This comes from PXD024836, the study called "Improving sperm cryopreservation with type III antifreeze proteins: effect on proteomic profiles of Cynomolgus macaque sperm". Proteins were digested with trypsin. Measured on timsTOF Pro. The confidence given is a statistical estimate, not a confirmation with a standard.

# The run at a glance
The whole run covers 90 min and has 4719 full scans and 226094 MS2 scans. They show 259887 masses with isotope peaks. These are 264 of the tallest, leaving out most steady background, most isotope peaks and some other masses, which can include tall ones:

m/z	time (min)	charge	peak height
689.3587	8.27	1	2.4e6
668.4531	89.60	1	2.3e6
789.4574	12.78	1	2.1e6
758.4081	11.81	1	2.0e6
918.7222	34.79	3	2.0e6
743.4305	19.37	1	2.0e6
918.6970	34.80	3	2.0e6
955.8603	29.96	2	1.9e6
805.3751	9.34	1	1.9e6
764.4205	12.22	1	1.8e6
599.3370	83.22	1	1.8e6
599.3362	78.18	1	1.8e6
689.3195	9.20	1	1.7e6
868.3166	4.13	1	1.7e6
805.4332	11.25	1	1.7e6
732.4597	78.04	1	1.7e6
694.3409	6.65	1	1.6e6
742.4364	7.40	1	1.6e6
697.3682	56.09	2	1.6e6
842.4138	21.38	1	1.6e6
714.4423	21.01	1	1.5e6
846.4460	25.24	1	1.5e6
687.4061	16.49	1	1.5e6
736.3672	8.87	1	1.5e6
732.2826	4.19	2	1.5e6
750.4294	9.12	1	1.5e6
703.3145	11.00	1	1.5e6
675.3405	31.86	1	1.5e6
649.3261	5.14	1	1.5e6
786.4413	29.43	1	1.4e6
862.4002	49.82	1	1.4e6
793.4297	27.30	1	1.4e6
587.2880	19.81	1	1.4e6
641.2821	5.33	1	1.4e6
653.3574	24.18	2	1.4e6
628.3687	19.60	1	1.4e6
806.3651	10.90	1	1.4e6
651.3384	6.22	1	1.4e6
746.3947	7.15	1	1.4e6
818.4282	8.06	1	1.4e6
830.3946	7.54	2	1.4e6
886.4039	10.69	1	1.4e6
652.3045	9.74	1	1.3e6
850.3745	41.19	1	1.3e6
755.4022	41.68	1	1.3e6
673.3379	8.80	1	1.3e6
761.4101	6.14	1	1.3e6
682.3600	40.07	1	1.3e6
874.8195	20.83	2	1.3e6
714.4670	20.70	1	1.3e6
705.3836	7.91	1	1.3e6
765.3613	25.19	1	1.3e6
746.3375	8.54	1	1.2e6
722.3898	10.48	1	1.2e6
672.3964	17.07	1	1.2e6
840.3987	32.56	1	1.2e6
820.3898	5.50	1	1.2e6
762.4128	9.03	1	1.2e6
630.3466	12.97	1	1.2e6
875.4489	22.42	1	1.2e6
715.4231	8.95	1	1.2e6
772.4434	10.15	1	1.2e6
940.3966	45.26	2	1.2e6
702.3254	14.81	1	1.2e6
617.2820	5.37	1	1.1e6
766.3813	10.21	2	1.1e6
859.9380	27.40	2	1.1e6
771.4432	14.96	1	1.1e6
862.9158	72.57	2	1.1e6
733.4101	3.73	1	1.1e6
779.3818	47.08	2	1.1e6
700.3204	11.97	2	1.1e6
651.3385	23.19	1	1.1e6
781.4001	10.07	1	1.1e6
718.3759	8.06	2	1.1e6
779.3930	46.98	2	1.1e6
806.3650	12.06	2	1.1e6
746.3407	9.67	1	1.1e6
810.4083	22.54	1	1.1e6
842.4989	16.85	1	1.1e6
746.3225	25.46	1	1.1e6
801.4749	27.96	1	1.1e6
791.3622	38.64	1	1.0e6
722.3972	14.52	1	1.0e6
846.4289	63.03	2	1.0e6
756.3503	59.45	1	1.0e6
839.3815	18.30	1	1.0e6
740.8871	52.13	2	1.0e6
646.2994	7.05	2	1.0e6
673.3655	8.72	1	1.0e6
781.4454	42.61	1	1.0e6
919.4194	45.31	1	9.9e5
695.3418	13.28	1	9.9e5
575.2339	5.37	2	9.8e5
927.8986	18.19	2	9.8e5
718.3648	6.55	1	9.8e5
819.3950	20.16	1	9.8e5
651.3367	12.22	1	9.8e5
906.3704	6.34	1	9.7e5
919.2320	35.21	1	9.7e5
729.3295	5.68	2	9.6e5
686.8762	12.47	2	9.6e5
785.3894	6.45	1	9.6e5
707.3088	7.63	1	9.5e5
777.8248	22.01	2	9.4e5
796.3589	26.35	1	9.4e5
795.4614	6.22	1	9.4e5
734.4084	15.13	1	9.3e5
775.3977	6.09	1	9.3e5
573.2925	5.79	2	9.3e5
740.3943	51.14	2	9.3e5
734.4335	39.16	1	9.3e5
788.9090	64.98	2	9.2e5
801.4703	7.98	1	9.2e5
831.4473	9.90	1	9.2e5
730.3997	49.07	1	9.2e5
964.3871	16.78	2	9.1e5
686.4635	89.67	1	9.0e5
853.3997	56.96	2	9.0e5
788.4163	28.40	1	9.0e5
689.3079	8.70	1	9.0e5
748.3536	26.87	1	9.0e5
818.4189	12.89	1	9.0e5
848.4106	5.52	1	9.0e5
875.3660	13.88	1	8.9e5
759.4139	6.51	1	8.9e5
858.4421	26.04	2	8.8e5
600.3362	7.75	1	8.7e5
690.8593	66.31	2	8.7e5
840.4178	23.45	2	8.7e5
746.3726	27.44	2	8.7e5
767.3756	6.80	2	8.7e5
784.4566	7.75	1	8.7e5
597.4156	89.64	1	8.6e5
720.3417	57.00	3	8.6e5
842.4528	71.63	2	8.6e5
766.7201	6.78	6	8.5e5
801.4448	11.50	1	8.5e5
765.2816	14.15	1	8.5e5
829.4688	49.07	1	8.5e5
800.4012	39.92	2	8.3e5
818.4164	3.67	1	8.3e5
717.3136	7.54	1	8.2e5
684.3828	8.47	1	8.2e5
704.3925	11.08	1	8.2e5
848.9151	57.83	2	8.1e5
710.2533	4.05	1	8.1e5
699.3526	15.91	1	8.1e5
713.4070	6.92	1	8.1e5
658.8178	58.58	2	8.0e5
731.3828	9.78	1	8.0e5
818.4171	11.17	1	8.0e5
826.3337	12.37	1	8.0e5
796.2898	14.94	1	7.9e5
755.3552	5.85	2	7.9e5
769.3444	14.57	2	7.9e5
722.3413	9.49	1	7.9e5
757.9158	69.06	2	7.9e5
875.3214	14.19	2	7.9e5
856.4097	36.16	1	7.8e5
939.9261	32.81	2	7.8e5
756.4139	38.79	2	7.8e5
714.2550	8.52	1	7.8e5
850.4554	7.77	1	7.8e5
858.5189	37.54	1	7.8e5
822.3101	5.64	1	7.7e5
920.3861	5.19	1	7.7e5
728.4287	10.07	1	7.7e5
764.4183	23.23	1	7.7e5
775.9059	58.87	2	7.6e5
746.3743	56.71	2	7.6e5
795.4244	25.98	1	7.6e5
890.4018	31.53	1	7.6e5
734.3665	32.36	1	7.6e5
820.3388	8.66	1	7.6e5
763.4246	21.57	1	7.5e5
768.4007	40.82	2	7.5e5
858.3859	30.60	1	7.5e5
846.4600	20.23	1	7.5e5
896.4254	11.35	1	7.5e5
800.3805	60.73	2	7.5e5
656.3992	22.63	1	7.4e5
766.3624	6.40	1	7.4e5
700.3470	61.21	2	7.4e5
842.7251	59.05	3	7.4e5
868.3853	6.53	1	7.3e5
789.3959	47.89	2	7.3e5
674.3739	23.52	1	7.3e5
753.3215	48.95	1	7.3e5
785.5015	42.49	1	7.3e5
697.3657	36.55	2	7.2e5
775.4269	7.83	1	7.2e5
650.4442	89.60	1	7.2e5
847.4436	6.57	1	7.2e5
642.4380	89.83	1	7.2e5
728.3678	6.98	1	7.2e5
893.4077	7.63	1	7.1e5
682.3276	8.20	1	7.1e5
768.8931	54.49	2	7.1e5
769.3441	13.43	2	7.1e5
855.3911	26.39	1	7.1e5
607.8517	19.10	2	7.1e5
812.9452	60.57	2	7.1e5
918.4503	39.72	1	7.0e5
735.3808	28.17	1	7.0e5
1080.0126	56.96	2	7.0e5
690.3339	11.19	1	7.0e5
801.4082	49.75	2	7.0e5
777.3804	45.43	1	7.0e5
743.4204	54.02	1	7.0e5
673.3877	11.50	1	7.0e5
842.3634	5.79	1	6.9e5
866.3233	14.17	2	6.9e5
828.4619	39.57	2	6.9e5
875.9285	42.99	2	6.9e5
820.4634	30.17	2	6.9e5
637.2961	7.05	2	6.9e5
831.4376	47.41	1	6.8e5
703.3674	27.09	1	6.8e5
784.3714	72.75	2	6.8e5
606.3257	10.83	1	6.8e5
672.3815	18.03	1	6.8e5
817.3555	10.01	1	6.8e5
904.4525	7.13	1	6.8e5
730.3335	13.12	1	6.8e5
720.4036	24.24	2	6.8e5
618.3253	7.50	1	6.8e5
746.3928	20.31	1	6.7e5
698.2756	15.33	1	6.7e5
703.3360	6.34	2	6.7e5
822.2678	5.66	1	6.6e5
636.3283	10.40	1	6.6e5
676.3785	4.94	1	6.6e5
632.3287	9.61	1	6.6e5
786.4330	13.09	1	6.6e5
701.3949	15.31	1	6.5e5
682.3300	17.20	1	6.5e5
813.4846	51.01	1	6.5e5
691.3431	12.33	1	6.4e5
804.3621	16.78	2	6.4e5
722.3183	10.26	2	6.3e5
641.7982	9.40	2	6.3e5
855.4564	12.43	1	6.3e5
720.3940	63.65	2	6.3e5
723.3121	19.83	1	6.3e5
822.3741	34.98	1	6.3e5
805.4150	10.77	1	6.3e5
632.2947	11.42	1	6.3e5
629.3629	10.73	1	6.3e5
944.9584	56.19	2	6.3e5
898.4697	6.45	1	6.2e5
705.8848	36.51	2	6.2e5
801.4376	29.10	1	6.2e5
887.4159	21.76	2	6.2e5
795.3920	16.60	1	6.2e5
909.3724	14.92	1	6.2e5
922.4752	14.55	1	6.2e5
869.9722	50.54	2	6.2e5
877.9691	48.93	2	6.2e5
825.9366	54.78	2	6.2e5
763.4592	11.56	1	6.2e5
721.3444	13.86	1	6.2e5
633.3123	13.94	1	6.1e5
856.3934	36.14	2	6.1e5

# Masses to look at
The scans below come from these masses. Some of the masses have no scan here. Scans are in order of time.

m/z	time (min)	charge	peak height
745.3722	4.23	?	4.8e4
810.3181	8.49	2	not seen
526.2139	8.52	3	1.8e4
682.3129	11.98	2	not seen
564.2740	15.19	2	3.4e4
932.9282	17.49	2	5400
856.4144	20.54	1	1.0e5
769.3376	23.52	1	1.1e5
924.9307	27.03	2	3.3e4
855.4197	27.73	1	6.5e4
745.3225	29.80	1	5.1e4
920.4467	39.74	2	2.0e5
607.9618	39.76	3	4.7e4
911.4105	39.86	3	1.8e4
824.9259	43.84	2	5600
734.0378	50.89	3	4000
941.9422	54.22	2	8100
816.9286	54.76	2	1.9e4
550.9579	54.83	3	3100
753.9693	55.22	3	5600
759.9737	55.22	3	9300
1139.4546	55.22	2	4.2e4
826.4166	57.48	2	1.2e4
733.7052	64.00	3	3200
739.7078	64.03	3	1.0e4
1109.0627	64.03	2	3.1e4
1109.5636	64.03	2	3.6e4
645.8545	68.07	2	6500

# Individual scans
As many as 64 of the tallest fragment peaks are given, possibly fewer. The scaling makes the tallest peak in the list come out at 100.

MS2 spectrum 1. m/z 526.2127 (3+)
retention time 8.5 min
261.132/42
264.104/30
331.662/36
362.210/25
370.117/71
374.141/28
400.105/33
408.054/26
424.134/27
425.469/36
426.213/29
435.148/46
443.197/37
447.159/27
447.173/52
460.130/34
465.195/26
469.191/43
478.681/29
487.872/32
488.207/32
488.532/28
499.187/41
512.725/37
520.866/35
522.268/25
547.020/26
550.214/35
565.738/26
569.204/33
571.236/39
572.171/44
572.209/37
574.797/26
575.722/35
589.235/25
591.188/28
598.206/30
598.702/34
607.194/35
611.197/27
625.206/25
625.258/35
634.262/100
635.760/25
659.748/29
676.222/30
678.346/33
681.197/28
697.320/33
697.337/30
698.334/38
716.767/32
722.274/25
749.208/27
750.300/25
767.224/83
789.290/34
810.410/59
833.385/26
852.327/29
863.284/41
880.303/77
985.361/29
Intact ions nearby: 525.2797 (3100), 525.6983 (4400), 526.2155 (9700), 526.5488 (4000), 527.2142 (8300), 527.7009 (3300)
Call: DGHHC[Carbamidomethyl]C[Carbamidomethyl]LKC[Carbamidomethyl]FDK
Match probability: 90%
Fragment annotation: 634.262 -> y9^2+; 767.224 -> b6; 880.303 -> b7; 810.410 -> y6; 447.173 -> b4; 435.148 -> internal HHC[Carbamidomethyl]; 575.722 -> b9-H2O^2+; 625.258 -> y9-H2O^2+; 607.194 -> b5; 488.207 -> y11^3+ iso1; 487.872 -> y11^3+; 697.337 -> y5; 749.208 -> b6-H2O; 565.738 -> y8^2+

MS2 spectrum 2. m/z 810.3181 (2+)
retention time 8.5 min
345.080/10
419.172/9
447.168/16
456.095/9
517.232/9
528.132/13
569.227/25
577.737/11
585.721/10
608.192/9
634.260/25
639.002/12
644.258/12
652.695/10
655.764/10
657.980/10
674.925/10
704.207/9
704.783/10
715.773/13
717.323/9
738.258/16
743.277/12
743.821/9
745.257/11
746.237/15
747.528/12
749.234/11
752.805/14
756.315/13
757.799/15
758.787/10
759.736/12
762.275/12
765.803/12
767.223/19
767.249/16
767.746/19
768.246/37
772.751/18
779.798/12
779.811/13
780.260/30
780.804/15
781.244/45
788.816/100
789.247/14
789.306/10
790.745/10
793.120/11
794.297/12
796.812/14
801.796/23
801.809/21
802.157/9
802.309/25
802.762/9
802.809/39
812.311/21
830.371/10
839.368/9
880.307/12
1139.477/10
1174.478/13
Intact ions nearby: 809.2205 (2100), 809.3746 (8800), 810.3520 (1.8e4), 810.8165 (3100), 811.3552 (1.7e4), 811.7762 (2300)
Call: DGHHC[Carbamidomethyl]C[Carbamidomethyl]LK[Carbamyl]C[Carbamidomethyl]FDK
Match probability: 30%
Other contenders: DGHHC[Carbamidomethyl]C[Carbamidomethyl]LKC[Carbamidomethyl]FDK[Carbamyl] (prob. 10%); other (prob. 60%)
Fragment annotation under the best match: 802.809 -> p-NH3^2+ iso2; 802.309 -> p-NH3^2+ iso1; 569.227 -> y4; 801.809 -> p-NH3^2+; 767.223 -> b6; 447.168 -> b4; 752.805 -> y11^2+; 880.307 -> b7; 655.764 -> y9^2+; 419.172 -> a4

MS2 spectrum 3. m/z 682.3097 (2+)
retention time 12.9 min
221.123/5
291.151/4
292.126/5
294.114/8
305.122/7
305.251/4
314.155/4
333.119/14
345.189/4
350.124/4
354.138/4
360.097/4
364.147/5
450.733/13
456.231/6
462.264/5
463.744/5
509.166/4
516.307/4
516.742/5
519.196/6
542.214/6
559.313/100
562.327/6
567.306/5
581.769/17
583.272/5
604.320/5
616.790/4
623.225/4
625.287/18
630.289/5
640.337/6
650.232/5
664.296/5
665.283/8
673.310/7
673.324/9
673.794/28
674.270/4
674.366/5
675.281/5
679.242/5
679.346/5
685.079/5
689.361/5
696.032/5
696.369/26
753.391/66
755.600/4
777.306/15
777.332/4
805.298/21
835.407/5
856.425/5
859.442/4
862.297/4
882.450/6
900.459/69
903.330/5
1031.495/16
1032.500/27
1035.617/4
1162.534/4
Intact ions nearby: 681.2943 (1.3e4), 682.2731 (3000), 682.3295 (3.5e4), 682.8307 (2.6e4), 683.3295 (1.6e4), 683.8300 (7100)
Call: NSMMFGHPSTVR
Match probability: 99%
Fragment annotation: 559.313 -> y5; 900.459 -> y8; 753.391 -> y7; 673.794 -> p-NH3^2+; 696.369 -> y6; 805.298 -> b7; 625.287 -> y11^2+; 581.769 -> y10^2+; 1031.495 -> y9; 777.306 -> a7; 333.119 -> b3; 450.733 -> y8^2+; 305.122 -> a3; 882.450 -> y8-H2O; 462.264 -> y4; 650.232 -> b6-H2O; 679.346 -> y6-NH3; 1162.534 -> y10

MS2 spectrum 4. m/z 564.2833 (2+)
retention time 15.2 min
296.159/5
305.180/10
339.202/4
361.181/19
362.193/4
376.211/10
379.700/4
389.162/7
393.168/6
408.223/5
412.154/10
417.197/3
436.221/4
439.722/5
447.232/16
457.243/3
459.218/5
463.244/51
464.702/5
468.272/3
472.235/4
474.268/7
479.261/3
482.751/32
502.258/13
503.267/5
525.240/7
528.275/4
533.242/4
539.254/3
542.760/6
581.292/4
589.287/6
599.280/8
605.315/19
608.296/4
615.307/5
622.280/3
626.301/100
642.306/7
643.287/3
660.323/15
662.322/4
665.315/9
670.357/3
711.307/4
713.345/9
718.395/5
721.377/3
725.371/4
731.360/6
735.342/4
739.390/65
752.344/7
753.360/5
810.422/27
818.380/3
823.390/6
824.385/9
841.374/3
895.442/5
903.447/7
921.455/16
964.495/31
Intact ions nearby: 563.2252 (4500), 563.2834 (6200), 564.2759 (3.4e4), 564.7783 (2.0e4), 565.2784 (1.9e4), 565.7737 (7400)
Call: YAT[Dehydrated]ALYSAASK
Match probability: 90%
Fragment annotation: 626.301 -> y6; 739.390 -> y7; 463.244 -> y5; 482.751 -> y10^2+; 964.495 -> y10; 810.422 -> y8; 447.232 -> y9^2+; 502.258 -> b5; 376.211 -> y4; 305.180 -> y3; 665.315 -> b6; 474.268 -> a5; 752.344 -> b7; 393.168 -> internal YSAA; 823.390 -> b8; 608.296 -> y6-H2O; 721.377 -> y7-H2O

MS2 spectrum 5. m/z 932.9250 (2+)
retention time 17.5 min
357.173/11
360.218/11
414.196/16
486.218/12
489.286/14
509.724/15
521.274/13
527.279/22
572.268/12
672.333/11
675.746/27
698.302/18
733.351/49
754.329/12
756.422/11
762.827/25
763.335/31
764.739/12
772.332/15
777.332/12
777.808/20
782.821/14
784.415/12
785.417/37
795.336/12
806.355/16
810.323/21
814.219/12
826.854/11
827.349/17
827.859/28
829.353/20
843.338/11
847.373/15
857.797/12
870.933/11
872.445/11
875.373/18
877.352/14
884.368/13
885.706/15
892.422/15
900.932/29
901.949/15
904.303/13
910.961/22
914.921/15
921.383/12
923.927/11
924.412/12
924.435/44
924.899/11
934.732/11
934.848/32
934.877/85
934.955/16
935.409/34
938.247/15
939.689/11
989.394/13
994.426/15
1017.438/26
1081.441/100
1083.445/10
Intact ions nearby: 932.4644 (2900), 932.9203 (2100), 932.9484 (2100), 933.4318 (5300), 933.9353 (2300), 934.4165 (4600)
Call: LVEQGSGLSM[Oxidation]DQDSNIR
Match probability: 90%
Fragment annotation: 1081.441 -> y9; 924.435 -> p-NH3^2+; 900.932 -> p-CH4SO^2+; 527.279 -> b5; 698.302 -> y13^2+; 827.349 -> y15^2+ iso1; 994.426 -> y8; 847.373 -> y7; 489.286 -> y4; 784.415 -> b8; 826.854 -> y15^2+; 756.422 -> a8; 923.927 -> p-H2O^2+

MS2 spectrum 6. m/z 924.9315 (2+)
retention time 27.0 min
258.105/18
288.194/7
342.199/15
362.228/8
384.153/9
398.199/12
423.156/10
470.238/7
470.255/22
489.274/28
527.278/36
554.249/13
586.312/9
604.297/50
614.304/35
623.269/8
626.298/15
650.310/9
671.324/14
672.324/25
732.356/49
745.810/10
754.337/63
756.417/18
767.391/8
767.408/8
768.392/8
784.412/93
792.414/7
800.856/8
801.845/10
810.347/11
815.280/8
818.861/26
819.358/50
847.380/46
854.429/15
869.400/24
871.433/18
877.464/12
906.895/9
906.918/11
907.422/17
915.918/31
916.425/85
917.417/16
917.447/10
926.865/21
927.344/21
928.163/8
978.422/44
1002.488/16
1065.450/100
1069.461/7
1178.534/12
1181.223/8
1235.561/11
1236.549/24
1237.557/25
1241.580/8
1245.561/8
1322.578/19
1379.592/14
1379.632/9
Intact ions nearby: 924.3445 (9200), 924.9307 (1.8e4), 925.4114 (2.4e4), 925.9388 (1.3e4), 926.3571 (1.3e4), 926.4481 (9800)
Against scan 5, the neutral mass is about 15.99 Da lighter. Shared peaks include scan 5's b5, b8, y4 and y7. Moved by the same mass, divided by the ion's charge: that scan's y8 to 978.422, y9 to 1065.450, y15^2+ to 818.861.
Call: LVEQGSGLSMDQDSNIR
Match probability: 99%
Fragment annotation: 1065.450 -> y9; 784.412 -> b8; 916.425 -> p-NH3^2+; 754.337 -> y14^2+; 819.358 -> y15^2+ iso1; 604.297 -> y5; 732.356 -> y6; 847.380 -> y7; 978.422 -> y8; 527.278 -> b5; 614.304 -> b6; 915.918 -> p-H2O^2+; 489.274 -> y4; 818.861 -> y15^2+; 470.255 -> b4; 1322.578 -> y12; 258.105 -> internal EQ; 756.417 -> a8; 871.433 -> b9; 1002.488 -> b10; 854.429 -> b9-NH3; 342.199 -> b3; 671.324 -> b7; 1178.534 -> y10; 1235.561 -> y11; 810.347 -> y15-NH3^2+; 745.810 -> y14-NH3^2+; 1379.632 -> y13; 586.312 -> a6; 767.391 -> b8-NH3; 1245.561 -> b12; 288.194 -> y2

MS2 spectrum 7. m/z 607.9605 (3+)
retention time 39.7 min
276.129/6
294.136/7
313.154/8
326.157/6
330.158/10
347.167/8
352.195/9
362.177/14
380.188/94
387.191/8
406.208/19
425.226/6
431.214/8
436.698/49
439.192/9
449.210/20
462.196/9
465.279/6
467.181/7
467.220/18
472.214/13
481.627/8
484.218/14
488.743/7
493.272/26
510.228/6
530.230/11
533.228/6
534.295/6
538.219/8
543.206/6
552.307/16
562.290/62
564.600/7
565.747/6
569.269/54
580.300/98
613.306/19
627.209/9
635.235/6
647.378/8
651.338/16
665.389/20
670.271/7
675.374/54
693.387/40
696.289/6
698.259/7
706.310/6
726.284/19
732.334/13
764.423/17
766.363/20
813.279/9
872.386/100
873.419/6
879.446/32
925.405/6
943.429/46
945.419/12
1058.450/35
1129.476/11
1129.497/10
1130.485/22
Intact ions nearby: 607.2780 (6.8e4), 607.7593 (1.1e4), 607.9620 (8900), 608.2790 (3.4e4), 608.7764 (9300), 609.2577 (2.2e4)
Call: IHEISLADAGT[Dehydrated]YYC[Carbamidomethyl]VK
Match probability: 85%
Other contenders: other (prob. 15%)
Fragment annotation: 872.386 -> y7; 580.300 -> b5; 380.188 -> b3; 562.290 -> b5-H2O; 675.374 -> b6-H2O; 569.269 -> y4; 436.698 -> y7^2+; 943.429 -> y8; 693.387 -> b6; 1058.450 -> y9; 879.446 -> b8; 493.272 -> b4; 665.389 -> a6; 406.208 -> y3; 467.220 -> internal HEIS; 764.423 -> b7; 552.307 -> a5; 362.177 -> b3-H2O; 732.334 -> y5; 472.214 -> y8^2+; 1129.497 -> y10; 352.195 -> a3; 465.279 -> a4; 925.405 -> y8-H2O

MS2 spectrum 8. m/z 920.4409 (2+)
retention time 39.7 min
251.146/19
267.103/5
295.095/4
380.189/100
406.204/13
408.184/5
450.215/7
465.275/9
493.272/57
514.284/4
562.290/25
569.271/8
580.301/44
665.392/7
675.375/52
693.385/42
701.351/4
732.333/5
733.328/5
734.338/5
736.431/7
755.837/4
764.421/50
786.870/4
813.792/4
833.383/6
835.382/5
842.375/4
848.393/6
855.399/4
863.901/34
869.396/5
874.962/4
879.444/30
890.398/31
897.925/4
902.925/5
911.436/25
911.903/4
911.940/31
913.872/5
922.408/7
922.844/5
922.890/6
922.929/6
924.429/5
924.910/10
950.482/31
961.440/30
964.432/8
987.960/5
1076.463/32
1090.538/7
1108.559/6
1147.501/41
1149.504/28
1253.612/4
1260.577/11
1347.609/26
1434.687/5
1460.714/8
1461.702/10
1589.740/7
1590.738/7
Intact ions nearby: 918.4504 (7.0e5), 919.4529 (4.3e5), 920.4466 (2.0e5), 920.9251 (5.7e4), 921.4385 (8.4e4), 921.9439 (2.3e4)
Compared with scan 7, this peptide measures about 18.01 Da heavier. The peaks in common include that scan's b4, b5, b6, b7, b8, y3, y4 and y5. Moved by the same mass: scan 7's y7 to 890.398, y8 to 961.440, y9 to 1076.463, y10 to 1147.501.
Call: IHEISLADAGTYYC[Carbamidomethyl]VK
Match probability: 99%
Fragment annotation: 380.189 -> b3; 493.272 -> b4; 675.375 -> b6-H2O; 764.421 -> b7; 580.301 -> b5; 693.385 -> b6; 1147.501 -> y10; 863.901 -> y15^2+; 1076.463 -> y9; 911.940 -> p-NH3^2+; 950.482 -> b9; 890.398 -> y7; 879.444 -> b8; 961.440 -> y8; 1347.609 -> y12; 911.436 -> p-H2O^2+; 562.290 -> b5-H2O; 251.146 -> b2; 406.204 -> y3; 1260.577 -> y11; 465.275 -> a4; 1460.714 -> y13; 569.271 -> y4; 1590.738 -> y14 iso1; 665.392 -> a6; 736.431 -> a7; 1090.538 -> b11-H2O; 1589.740 -> y14; 833.383 -> y6; 1108.559 -> b11; 1434.687 -> b13; 732.333 -> y5; 786.870 -> y14-NH3^2+; 855.399 -> y15-NH3^2+; 1253.612 -> b12-H2O

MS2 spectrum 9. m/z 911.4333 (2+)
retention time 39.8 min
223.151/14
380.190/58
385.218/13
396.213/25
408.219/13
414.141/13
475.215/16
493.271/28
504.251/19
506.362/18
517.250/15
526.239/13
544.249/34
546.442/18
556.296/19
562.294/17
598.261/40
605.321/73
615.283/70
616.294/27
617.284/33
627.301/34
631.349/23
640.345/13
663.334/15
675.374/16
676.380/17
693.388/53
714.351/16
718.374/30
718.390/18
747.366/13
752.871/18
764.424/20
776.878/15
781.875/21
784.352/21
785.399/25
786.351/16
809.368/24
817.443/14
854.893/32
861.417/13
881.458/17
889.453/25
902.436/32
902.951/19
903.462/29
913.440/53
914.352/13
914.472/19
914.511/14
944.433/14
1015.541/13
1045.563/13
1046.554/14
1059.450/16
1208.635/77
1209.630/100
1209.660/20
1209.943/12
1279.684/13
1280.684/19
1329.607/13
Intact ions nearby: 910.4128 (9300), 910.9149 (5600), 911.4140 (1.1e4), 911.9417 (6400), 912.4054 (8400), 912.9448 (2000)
The same neutral mass and time as scan 7, whose b3, b4, b6 and b7 are here too. So this is probably the same peptide, although on its own this scan gives no match.
Call: no reliable match

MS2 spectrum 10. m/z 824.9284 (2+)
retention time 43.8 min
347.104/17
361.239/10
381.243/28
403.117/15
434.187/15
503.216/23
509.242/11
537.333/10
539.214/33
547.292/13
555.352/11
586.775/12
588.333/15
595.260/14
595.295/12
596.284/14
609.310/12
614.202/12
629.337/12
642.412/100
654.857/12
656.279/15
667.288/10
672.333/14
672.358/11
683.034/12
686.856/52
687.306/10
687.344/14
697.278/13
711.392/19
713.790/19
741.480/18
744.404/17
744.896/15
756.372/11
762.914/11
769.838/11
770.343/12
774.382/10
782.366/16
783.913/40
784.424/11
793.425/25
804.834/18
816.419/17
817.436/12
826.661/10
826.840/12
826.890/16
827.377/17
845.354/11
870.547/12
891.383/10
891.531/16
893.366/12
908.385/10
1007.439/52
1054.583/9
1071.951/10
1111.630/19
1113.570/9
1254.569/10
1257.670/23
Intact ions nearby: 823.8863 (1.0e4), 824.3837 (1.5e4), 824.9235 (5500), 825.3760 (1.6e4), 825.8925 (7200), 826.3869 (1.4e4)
Call: YLDM[Oxidation]GTT[Dehydrated]QVPLATLK
Match probability: 70%
Other contenders: YLDM[Oxidation]GT[Dehydrated]TQVPLATLK (prob. 15%); other (prob. 15%)
Fragment annotation under the best match: 642.412 -> y6; 686.856 -> y13^2+; 1007.439 -> b9; 539.214 -> b4; 381.243 -> internal VPLA; 1257.670 -> y12; 741.480 -> y7; 816.419 -> p-NH3^2+; 697.278 -> b6; 629.337 -> y12^2+; 654.857 -> y13-CH4SO^2+; 908.385 -> b8; 361.239 -> y3

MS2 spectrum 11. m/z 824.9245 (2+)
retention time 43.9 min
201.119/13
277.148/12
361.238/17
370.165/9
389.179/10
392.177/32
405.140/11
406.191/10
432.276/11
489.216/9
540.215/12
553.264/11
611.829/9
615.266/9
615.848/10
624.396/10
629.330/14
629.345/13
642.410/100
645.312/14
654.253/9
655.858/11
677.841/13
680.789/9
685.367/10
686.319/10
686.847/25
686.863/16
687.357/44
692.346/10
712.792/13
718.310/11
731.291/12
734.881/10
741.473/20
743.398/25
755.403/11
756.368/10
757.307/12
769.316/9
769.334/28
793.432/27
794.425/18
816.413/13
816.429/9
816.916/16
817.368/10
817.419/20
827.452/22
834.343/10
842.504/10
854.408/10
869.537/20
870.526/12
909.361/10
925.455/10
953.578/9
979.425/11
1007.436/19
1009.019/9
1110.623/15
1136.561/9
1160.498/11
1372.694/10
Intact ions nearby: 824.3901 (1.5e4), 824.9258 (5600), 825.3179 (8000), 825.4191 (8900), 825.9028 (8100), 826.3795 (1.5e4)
Call: YLDM[Oxidation]GT[Dehydrated]TQVPLATLK
Match probability: 45%
Other contenders: YLDM[Oxidation]GTT[Dehydrated]QVPLATLK (prob. 45%)
Fragment annotation under the best match: 642.410 -> y6; 392.177 -> b3; 743.398 -> y14^2+; 817.419 -> p-NH3^2+ iso2; 741.473 -> y7; 869.537 -> y8; 1007.436 -> b9; 361.238 -> y3; 686.863 -> y13^2+; 816.916 -> p-NH3^2+ iso1; 1110.623 -> y11; 816.413 -> p-NH3^2+; 677.841 -> y13-H2O^2+; 629.345 -> y12^2+; 277.148 -> b2; 432.276 -> y4; 624.396 -> y6-H2O; 734.881 -> y14-NH3^2+; 1372.694 -> y13; 370.165 -> internal GT[Dehydrated]TQ; 615.266 -> b6-CH4SO

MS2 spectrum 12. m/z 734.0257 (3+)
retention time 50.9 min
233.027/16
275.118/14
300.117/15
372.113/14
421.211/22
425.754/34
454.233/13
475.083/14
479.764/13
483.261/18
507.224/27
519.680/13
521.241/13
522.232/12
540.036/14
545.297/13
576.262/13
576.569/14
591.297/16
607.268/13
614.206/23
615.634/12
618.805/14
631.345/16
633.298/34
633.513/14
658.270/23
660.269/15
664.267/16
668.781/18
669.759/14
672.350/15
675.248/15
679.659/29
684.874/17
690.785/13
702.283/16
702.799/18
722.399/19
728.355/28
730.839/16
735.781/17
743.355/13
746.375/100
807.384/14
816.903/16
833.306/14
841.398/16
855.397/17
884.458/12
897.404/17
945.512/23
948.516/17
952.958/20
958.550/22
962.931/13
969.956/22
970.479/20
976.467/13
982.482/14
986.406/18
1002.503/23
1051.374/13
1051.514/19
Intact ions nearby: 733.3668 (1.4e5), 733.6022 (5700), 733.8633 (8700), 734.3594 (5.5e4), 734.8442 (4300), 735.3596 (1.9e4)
Call: TYRPLDPDNYDKDLSFIK
Match probability: 80%
Other contenders: other (prob. 20%)
Fragment annotation: 746.375 -> b6; 425.754 -> y7^2+; 728.355 -> p-NH3^3+; 421.211 -> b3; 722.399 -> y6; 483.261 -> y8^2+; 897.404 -> b15^2+; 730.839 -> b12-H2O^2+; 631.345 -> b5

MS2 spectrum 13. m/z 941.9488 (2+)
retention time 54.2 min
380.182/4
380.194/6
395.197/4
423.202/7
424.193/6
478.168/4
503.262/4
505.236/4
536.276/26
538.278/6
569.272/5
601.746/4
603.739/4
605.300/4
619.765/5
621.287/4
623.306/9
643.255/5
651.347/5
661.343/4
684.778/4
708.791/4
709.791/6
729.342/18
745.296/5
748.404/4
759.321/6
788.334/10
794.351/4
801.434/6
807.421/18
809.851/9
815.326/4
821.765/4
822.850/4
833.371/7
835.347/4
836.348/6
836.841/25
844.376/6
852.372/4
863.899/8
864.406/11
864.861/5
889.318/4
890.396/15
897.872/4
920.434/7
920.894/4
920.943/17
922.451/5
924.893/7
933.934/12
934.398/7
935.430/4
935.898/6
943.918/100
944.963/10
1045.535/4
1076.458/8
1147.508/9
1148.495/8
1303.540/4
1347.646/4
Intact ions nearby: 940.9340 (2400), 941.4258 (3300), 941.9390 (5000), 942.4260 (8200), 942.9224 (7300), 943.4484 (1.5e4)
Compared with scan 8, the neutral mass is about 43.02 Da heavier. The peaks in common include that scan's y4, y6, y7, y9, y10 and y15^2+. Moved by the same mass: that scan's b3 to 423.202, b4 to 536.276, b5 to 623.306, b7 to 807.421, b8 to 922.451.
Call: [Carbamyl]-IHEISLADAGTYYC[Carbamidomethyl]VK
Match probability: 90%
Fragment annotation: 536.276 -> b4; 807.421 -> b7; 890.396 -> y7; 864.406 -> y15^2+ iso1; 1147.508 -> y10; 623.306 -> b5; 1076.458 -> y9; 863.899 -> y15^2+; 423.202 -> b3; 833.371 -> y6; 922.451 -> b8; 569.272 -> y4; 395.197 -> a3; 605.300 -> b5-H2O

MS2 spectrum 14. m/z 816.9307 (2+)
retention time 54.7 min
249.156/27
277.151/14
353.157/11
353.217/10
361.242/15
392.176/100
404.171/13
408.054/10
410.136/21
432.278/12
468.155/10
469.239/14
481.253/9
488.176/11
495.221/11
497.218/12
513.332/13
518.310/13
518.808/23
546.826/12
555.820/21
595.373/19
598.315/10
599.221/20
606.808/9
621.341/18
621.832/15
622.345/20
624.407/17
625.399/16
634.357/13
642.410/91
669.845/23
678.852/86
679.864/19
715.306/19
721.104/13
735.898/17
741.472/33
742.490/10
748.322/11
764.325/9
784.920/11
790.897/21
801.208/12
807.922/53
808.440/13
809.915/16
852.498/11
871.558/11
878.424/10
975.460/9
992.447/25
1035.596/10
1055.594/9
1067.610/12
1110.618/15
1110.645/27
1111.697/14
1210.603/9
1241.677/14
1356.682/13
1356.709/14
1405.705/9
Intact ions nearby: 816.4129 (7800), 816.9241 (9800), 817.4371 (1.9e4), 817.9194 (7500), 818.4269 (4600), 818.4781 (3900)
Call: YLDMGT[Dehydrated]TQVPLATLK
Match probability: 45%
Other contenders: YLDMGTT[Dehydrated]QVPLATLK (prob. 45%)
Fragment annotation under the best match: 392.176 -> b3; 642.410 -> y6; 678.852 -> y13^2+; 807.922 -> p-H2O^2+; 741.472 -> y7; 1110.645 -> y11; 249.156 -> a2; 518.808 -> y10-NH3^2+; 669.845 -> y13-H2O^2+; 555.820 -> y11^2+; 621.341 -> y12^2+; 624.407 -> y6-H2O; 625.399 -> y6-NH3; 361.242 -> y3; 1241.677 -> y12; 1356.709 -> y13; 277.151 -> b2; 518.310 -> y10-H2O^2+; 546.826 -> y11-H2O^2+; 432.278 -> y4; 852.498 -> y8-NH3; 1035.596 -> y10-H2O; 764.325 -> b7

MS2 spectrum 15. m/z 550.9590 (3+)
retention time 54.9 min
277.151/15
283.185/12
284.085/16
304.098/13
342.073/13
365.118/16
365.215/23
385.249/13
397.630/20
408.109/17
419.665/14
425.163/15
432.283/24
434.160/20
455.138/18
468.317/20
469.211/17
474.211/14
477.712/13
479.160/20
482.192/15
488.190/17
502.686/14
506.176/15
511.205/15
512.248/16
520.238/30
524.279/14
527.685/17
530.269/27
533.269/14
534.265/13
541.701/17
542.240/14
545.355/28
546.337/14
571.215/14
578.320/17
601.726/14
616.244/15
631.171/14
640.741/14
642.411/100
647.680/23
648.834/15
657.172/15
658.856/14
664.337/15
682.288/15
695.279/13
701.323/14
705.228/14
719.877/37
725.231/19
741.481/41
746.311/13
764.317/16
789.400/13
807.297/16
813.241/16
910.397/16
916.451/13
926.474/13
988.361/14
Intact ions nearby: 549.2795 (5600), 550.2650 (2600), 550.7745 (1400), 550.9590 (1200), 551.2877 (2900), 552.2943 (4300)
Call: YLDMGTTQVPLATLK
Match probability: 90%
Fragment annotation: 642.411 -> y6; 741.481 -> y7; 545.355 -> y5; 432.283 -> y4; 910.397 -> b8; 764.317 -> b7-H2O; 277.151 -> b2

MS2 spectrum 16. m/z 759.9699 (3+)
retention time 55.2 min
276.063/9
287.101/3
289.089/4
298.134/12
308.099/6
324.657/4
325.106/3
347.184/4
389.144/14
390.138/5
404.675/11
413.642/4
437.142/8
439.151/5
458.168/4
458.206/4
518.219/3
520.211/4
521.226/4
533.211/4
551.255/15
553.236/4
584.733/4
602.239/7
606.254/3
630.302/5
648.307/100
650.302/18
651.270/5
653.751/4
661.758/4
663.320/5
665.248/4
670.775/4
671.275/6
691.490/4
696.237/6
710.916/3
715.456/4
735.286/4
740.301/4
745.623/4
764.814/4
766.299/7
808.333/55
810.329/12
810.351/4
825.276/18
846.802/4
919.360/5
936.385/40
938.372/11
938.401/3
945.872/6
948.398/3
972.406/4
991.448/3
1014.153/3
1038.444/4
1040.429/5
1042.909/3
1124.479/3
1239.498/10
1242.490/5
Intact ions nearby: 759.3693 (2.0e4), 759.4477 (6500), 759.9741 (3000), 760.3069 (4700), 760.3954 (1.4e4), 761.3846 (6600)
Call: DC[Carbamidomethyl]IFC[Carbamidomethyl]ELTDSTQC[Carbamidomethyl]PGTSMR
Match probability: 99%
Fragment annotation: 648.307 -> y6; 808.333 -> y7; 936.385 -> y8; 825.276 -> b6; 551.255 -> y5; 389.144 -> b3; 404.675 -> y7^2+; 938.372 -> b7; 1239.498 -> y11; 276.063 -> b2; 437.142 -> internal FC[Carbamidomethyl]E; 696.237 -> b5; 919.360 -> y8-NH3; 390.138 -> internal TQC[Carbamidomethyl]; 630.302 -> y6-H2O; 324.657 -> y6^2+; 661.758 -> y12-H2O^2+; 670.775 -> y12^2+; 1124.479 -> y10

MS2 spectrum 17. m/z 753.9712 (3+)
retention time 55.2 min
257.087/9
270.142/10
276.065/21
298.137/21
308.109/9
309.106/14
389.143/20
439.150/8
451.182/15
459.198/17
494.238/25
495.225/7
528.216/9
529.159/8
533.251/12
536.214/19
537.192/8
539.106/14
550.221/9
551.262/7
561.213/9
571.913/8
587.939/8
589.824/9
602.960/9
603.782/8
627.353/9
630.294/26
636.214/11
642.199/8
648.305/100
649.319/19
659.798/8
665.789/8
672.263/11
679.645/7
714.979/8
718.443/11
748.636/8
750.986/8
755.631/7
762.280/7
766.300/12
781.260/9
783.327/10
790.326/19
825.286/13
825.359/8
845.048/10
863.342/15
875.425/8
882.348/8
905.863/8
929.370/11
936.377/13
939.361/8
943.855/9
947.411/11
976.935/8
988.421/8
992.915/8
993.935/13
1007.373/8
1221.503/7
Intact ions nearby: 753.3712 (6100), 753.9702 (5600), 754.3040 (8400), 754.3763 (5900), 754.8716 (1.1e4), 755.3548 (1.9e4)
Call: DC[Carbamidomethyl]IFC[Carbamidomethyl]ELTDST[Dehydrated]QC[Carbamidomethyl]PGTSMR
Match probability: 10%
Other contenders: DC[Carbamidomethyl]IFC[Carbamidomethyl]ELTDS[Dehydrated]TQC[Carbamidomethyl]PGTSMR (prob. 10%); DC[Carbamidomethyl]IFC[Carbamidomethyl]ELTD[Dehydrated]STQC[Carbamidomethyl]PGTSMR (prob. 5%); other (prob. 75%)
Fragment annotation under the best match: 648.305 -> y6; 630.294 -> y6-H2O; 494.238 -> y4; 276.065 -> b2; 389.143 -> b3; 790.326 -> y7-H2O; 536.214 -> b4; 825.286 -> b6; 936.377 -> y16^2+; 533.251 -> y5-H2O; 992.915 -> y17^2+; 551.262 -> y5; 1221.503 -> y11

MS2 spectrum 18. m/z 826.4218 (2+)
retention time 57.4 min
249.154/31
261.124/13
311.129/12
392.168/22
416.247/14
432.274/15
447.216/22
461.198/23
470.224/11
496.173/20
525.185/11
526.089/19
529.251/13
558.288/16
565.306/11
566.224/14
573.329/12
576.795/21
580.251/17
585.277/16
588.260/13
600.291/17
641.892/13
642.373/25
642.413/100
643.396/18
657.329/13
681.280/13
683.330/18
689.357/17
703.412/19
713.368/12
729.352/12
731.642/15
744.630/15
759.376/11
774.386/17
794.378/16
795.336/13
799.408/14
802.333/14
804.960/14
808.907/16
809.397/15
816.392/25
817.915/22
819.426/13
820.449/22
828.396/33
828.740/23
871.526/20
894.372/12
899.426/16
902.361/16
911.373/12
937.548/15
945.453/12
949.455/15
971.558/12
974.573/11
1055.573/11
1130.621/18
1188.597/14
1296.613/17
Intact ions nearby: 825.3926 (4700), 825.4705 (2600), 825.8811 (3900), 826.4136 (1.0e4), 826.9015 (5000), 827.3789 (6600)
Call: YLDMGTTQ[Deamidated]VPLATLK
Match probability: 50%
Other contenders: other (prob. 50%)
Fragment annotation: 642.413 -> y6; 249.154 -> a2; 817.915 -> p-NH3^2+; 580.251 -> b5; 432.274 -> y4; 681.280 -> b6; 971.558 -> y9; 911.373 -> b8; 1055.573 -> y10-NH3

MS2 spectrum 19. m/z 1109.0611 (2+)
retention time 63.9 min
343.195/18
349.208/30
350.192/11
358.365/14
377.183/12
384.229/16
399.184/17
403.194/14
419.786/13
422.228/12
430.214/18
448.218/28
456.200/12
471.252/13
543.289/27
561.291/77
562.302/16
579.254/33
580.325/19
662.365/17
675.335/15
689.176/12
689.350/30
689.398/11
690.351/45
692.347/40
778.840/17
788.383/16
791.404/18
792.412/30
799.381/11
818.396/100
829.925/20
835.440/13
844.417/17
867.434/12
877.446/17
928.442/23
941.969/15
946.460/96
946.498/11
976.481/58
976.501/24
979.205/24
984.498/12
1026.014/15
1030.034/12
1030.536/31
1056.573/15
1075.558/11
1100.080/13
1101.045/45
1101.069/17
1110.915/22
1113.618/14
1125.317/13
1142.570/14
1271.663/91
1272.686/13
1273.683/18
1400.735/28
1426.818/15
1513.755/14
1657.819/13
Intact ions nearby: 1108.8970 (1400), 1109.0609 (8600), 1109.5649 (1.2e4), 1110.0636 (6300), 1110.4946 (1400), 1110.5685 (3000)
Call: ASAFALQEQPVVNAVIDDTTK
Match probability: 99%
Fragment annotation: 818.396 -> b8; 946.460 -> b9; 1271.663 -> y12; 692.347 -> y6; 579.254 -> y5; 349.208 -> y3; 689.350 -> b7; 448.218 -> b5; 543.289 -> b6-H2O; 976.501 -> y9; 928.442 -> b9-H2O; 430.214 -> b5-H2O; 791.404 -> y7; 1142.570 -> b11; 1100.080 -> p-H2O^2+; 377.183 -> b4; 1030.034 -> y19^2+; 1075.558 -> y10

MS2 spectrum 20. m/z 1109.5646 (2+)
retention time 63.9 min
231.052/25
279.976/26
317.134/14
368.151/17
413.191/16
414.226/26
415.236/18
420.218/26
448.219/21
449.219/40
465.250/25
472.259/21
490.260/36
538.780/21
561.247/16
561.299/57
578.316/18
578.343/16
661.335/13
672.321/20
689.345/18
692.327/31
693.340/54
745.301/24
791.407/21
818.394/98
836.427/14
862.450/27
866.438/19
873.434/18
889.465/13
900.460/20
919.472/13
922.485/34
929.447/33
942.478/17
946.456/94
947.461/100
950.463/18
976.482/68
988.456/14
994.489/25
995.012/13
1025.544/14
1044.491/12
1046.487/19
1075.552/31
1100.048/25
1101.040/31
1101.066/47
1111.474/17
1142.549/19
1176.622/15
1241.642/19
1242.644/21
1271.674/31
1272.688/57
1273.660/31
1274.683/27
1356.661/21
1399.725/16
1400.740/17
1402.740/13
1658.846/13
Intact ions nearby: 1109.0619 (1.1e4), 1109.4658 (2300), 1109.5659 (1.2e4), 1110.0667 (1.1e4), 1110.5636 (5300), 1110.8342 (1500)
Call: ASAFALQEQPVVNAVIDDTTK via the M+1 peak
Match probability: 90%
Fragment annotation: 947.461 -> b9 iso1; 818.394 -> b8; 946.456 -> b9; 976.482 -> y9; 561.299 -> b6; 1271.674 -> y12; 1075.552 -> y10; 862.450 -> y8; 420.218 -> a5; 1100.048 -> p-H2O^2+; 448.219 -> b5; 791.407 -> y7; 1242.644 -> b12 iso1; 672.321 -> b7-NH3; 1241.642 -> b12; 1400.740 -> y13 iso1; 1399.725 -> y13; 561.247 -> y5-H2O

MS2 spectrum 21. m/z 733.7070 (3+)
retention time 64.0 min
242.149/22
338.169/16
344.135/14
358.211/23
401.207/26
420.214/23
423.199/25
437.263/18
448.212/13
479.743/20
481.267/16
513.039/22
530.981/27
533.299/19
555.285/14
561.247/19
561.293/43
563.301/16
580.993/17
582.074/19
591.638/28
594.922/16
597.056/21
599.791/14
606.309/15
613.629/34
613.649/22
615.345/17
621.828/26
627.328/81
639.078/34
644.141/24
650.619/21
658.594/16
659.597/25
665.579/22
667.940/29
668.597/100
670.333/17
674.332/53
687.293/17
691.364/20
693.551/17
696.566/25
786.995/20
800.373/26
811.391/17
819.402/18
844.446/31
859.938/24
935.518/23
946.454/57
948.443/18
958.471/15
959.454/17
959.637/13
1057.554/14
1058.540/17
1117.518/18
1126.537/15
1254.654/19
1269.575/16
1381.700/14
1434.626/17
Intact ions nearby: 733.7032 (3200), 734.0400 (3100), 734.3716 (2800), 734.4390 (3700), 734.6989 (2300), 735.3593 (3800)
Call: ASAFALQEQPVVNAVIDDT[Dehydrated]TK
Match probability: 10%
Other contenders: ASAFALQEQPVVNAVIDDTT[Dehydrated]K (prob. 10%); ASAFALQEQPVVNAVID[Dehydrated]DTTK (prob. 5%); ASAFALQEQPVVNAVIDD[Dehydrated]TTK (prob. 5%); other (prob. 70%)
Fragment annotation under the best match: 627.328 -> y12^2+; 946.454 -> b9; 674.332 -> y6; 561.293 -> b6; 844.446 -> y8; 800.373 -> b8-H2O; 479.743 -> y9^2+; 691.364 -> y13^2+; 561.247 -> y5; 811.391 -> y15-NH3^2+; 958.471 -> y9; 1057.554 -> y10; 1381.700 -> y13; 448.212 -> b5

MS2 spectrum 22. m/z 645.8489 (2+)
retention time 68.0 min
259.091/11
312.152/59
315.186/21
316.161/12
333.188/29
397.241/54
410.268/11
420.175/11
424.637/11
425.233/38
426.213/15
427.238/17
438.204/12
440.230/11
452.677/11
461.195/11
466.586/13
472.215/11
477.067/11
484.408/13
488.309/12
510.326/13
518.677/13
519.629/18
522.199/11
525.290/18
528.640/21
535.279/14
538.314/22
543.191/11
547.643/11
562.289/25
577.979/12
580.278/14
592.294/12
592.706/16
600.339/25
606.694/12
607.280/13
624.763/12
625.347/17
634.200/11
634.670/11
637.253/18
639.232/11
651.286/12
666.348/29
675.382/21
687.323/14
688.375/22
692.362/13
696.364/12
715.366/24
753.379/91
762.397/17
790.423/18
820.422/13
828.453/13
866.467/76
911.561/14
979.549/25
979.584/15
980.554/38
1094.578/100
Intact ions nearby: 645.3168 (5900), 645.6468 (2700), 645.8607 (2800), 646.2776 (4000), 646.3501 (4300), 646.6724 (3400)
Call: PVDILSYVAWK
Match probability: 99%
Fragment annotation: 1094.578 -> y9; 753.379 -> y6; 866.467 -> y7; 312.152 -> b3; 397.241 -> a4; 425.233 -> b4; 666.348 -> y5; 333.188 -> y2; 979.549 -> y8; 538.314 -> b5; 625.347 -> b6; 510.326 -> a5; 316.161 -> y2-NH3

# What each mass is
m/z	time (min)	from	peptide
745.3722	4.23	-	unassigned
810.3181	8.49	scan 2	DGHHC[Carbamidomethyl]C[Carbamidomethyl]LK[Carbamyl]C[Carbamidomethyl]FDK (only a guess)
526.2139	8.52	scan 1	DGHHC[Carbamidomethyl]C[Carbamidomethyl]LKC[Carbamidomethyl]FDK
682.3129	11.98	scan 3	NSMMFGHPSTVR
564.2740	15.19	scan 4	YAT[Dehydrated]ALYSAASK
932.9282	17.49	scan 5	LVEQGSGLSM[Oxidation]DQDSNIR
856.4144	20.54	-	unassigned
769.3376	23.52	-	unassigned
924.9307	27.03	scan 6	LVEQGSGLSMDQDSNIR
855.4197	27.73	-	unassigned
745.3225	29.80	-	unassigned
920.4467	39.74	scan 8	IHEISLADAGTYYC[Carbamidomethyl]VK
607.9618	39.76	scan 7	IHEISLADAGT[Dehydrated]YYC[Carbamidomethyl]VK
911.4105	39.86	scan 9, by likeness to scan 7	IHEISLADAGT[Dehydrated]YYC[Carbamidomethyl]VK
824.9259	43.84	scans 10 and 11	YLDM[Oxidation]GTT[Dehydrated]QVPLATLK (site uncertain)
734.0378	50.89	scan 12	TYRPLDPDNYDKDLSFIK (uncertain)
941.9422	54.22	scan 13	[Carbamyl]-IHEISLADAGTYYC[Carbamidomethyl]VK
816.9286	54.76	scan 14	YLDMGT[Dehydrated]TQVPLATLK (site uncertain)
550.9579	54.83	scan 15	YLDMGTTQVPLATLK
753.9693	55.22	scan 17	DC[Carbamidomethyl]IFC[Carbamidomethyl]ELTDST[Dehydrated]QC[Carbamidomethyl]PGTSMR (only a guess)
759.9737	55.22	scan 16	DC[Carbamidomethyl]IFC[Carbamidomethyl]ELTDSTQC[Carbamidomethyl]PGTSMR
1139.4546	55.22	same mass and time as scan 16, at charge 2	DC[Carbamidomethyl]IFC[Carbamidomethyl]ELTDSTQC[Carbamidomethyl]PGTSMR
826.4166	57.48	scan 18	YLDMGTTQ[Deamidated]VPLATLK (only a guess)
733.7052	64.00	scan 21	ASAFALQEQPVVNAVIDDT[Dehydrated]TK (only a guess)
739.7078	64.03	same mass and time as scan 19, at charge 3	ASAFALQEQPVVNAVIDDTTK
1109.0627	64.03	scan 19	ASAFALQEQPVVNAVIDDTTK
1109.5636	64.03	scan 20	ASAFALQEQPVVNAVIDDTTK via the M+1 peak
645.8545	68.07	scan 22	PVDILSYVAWK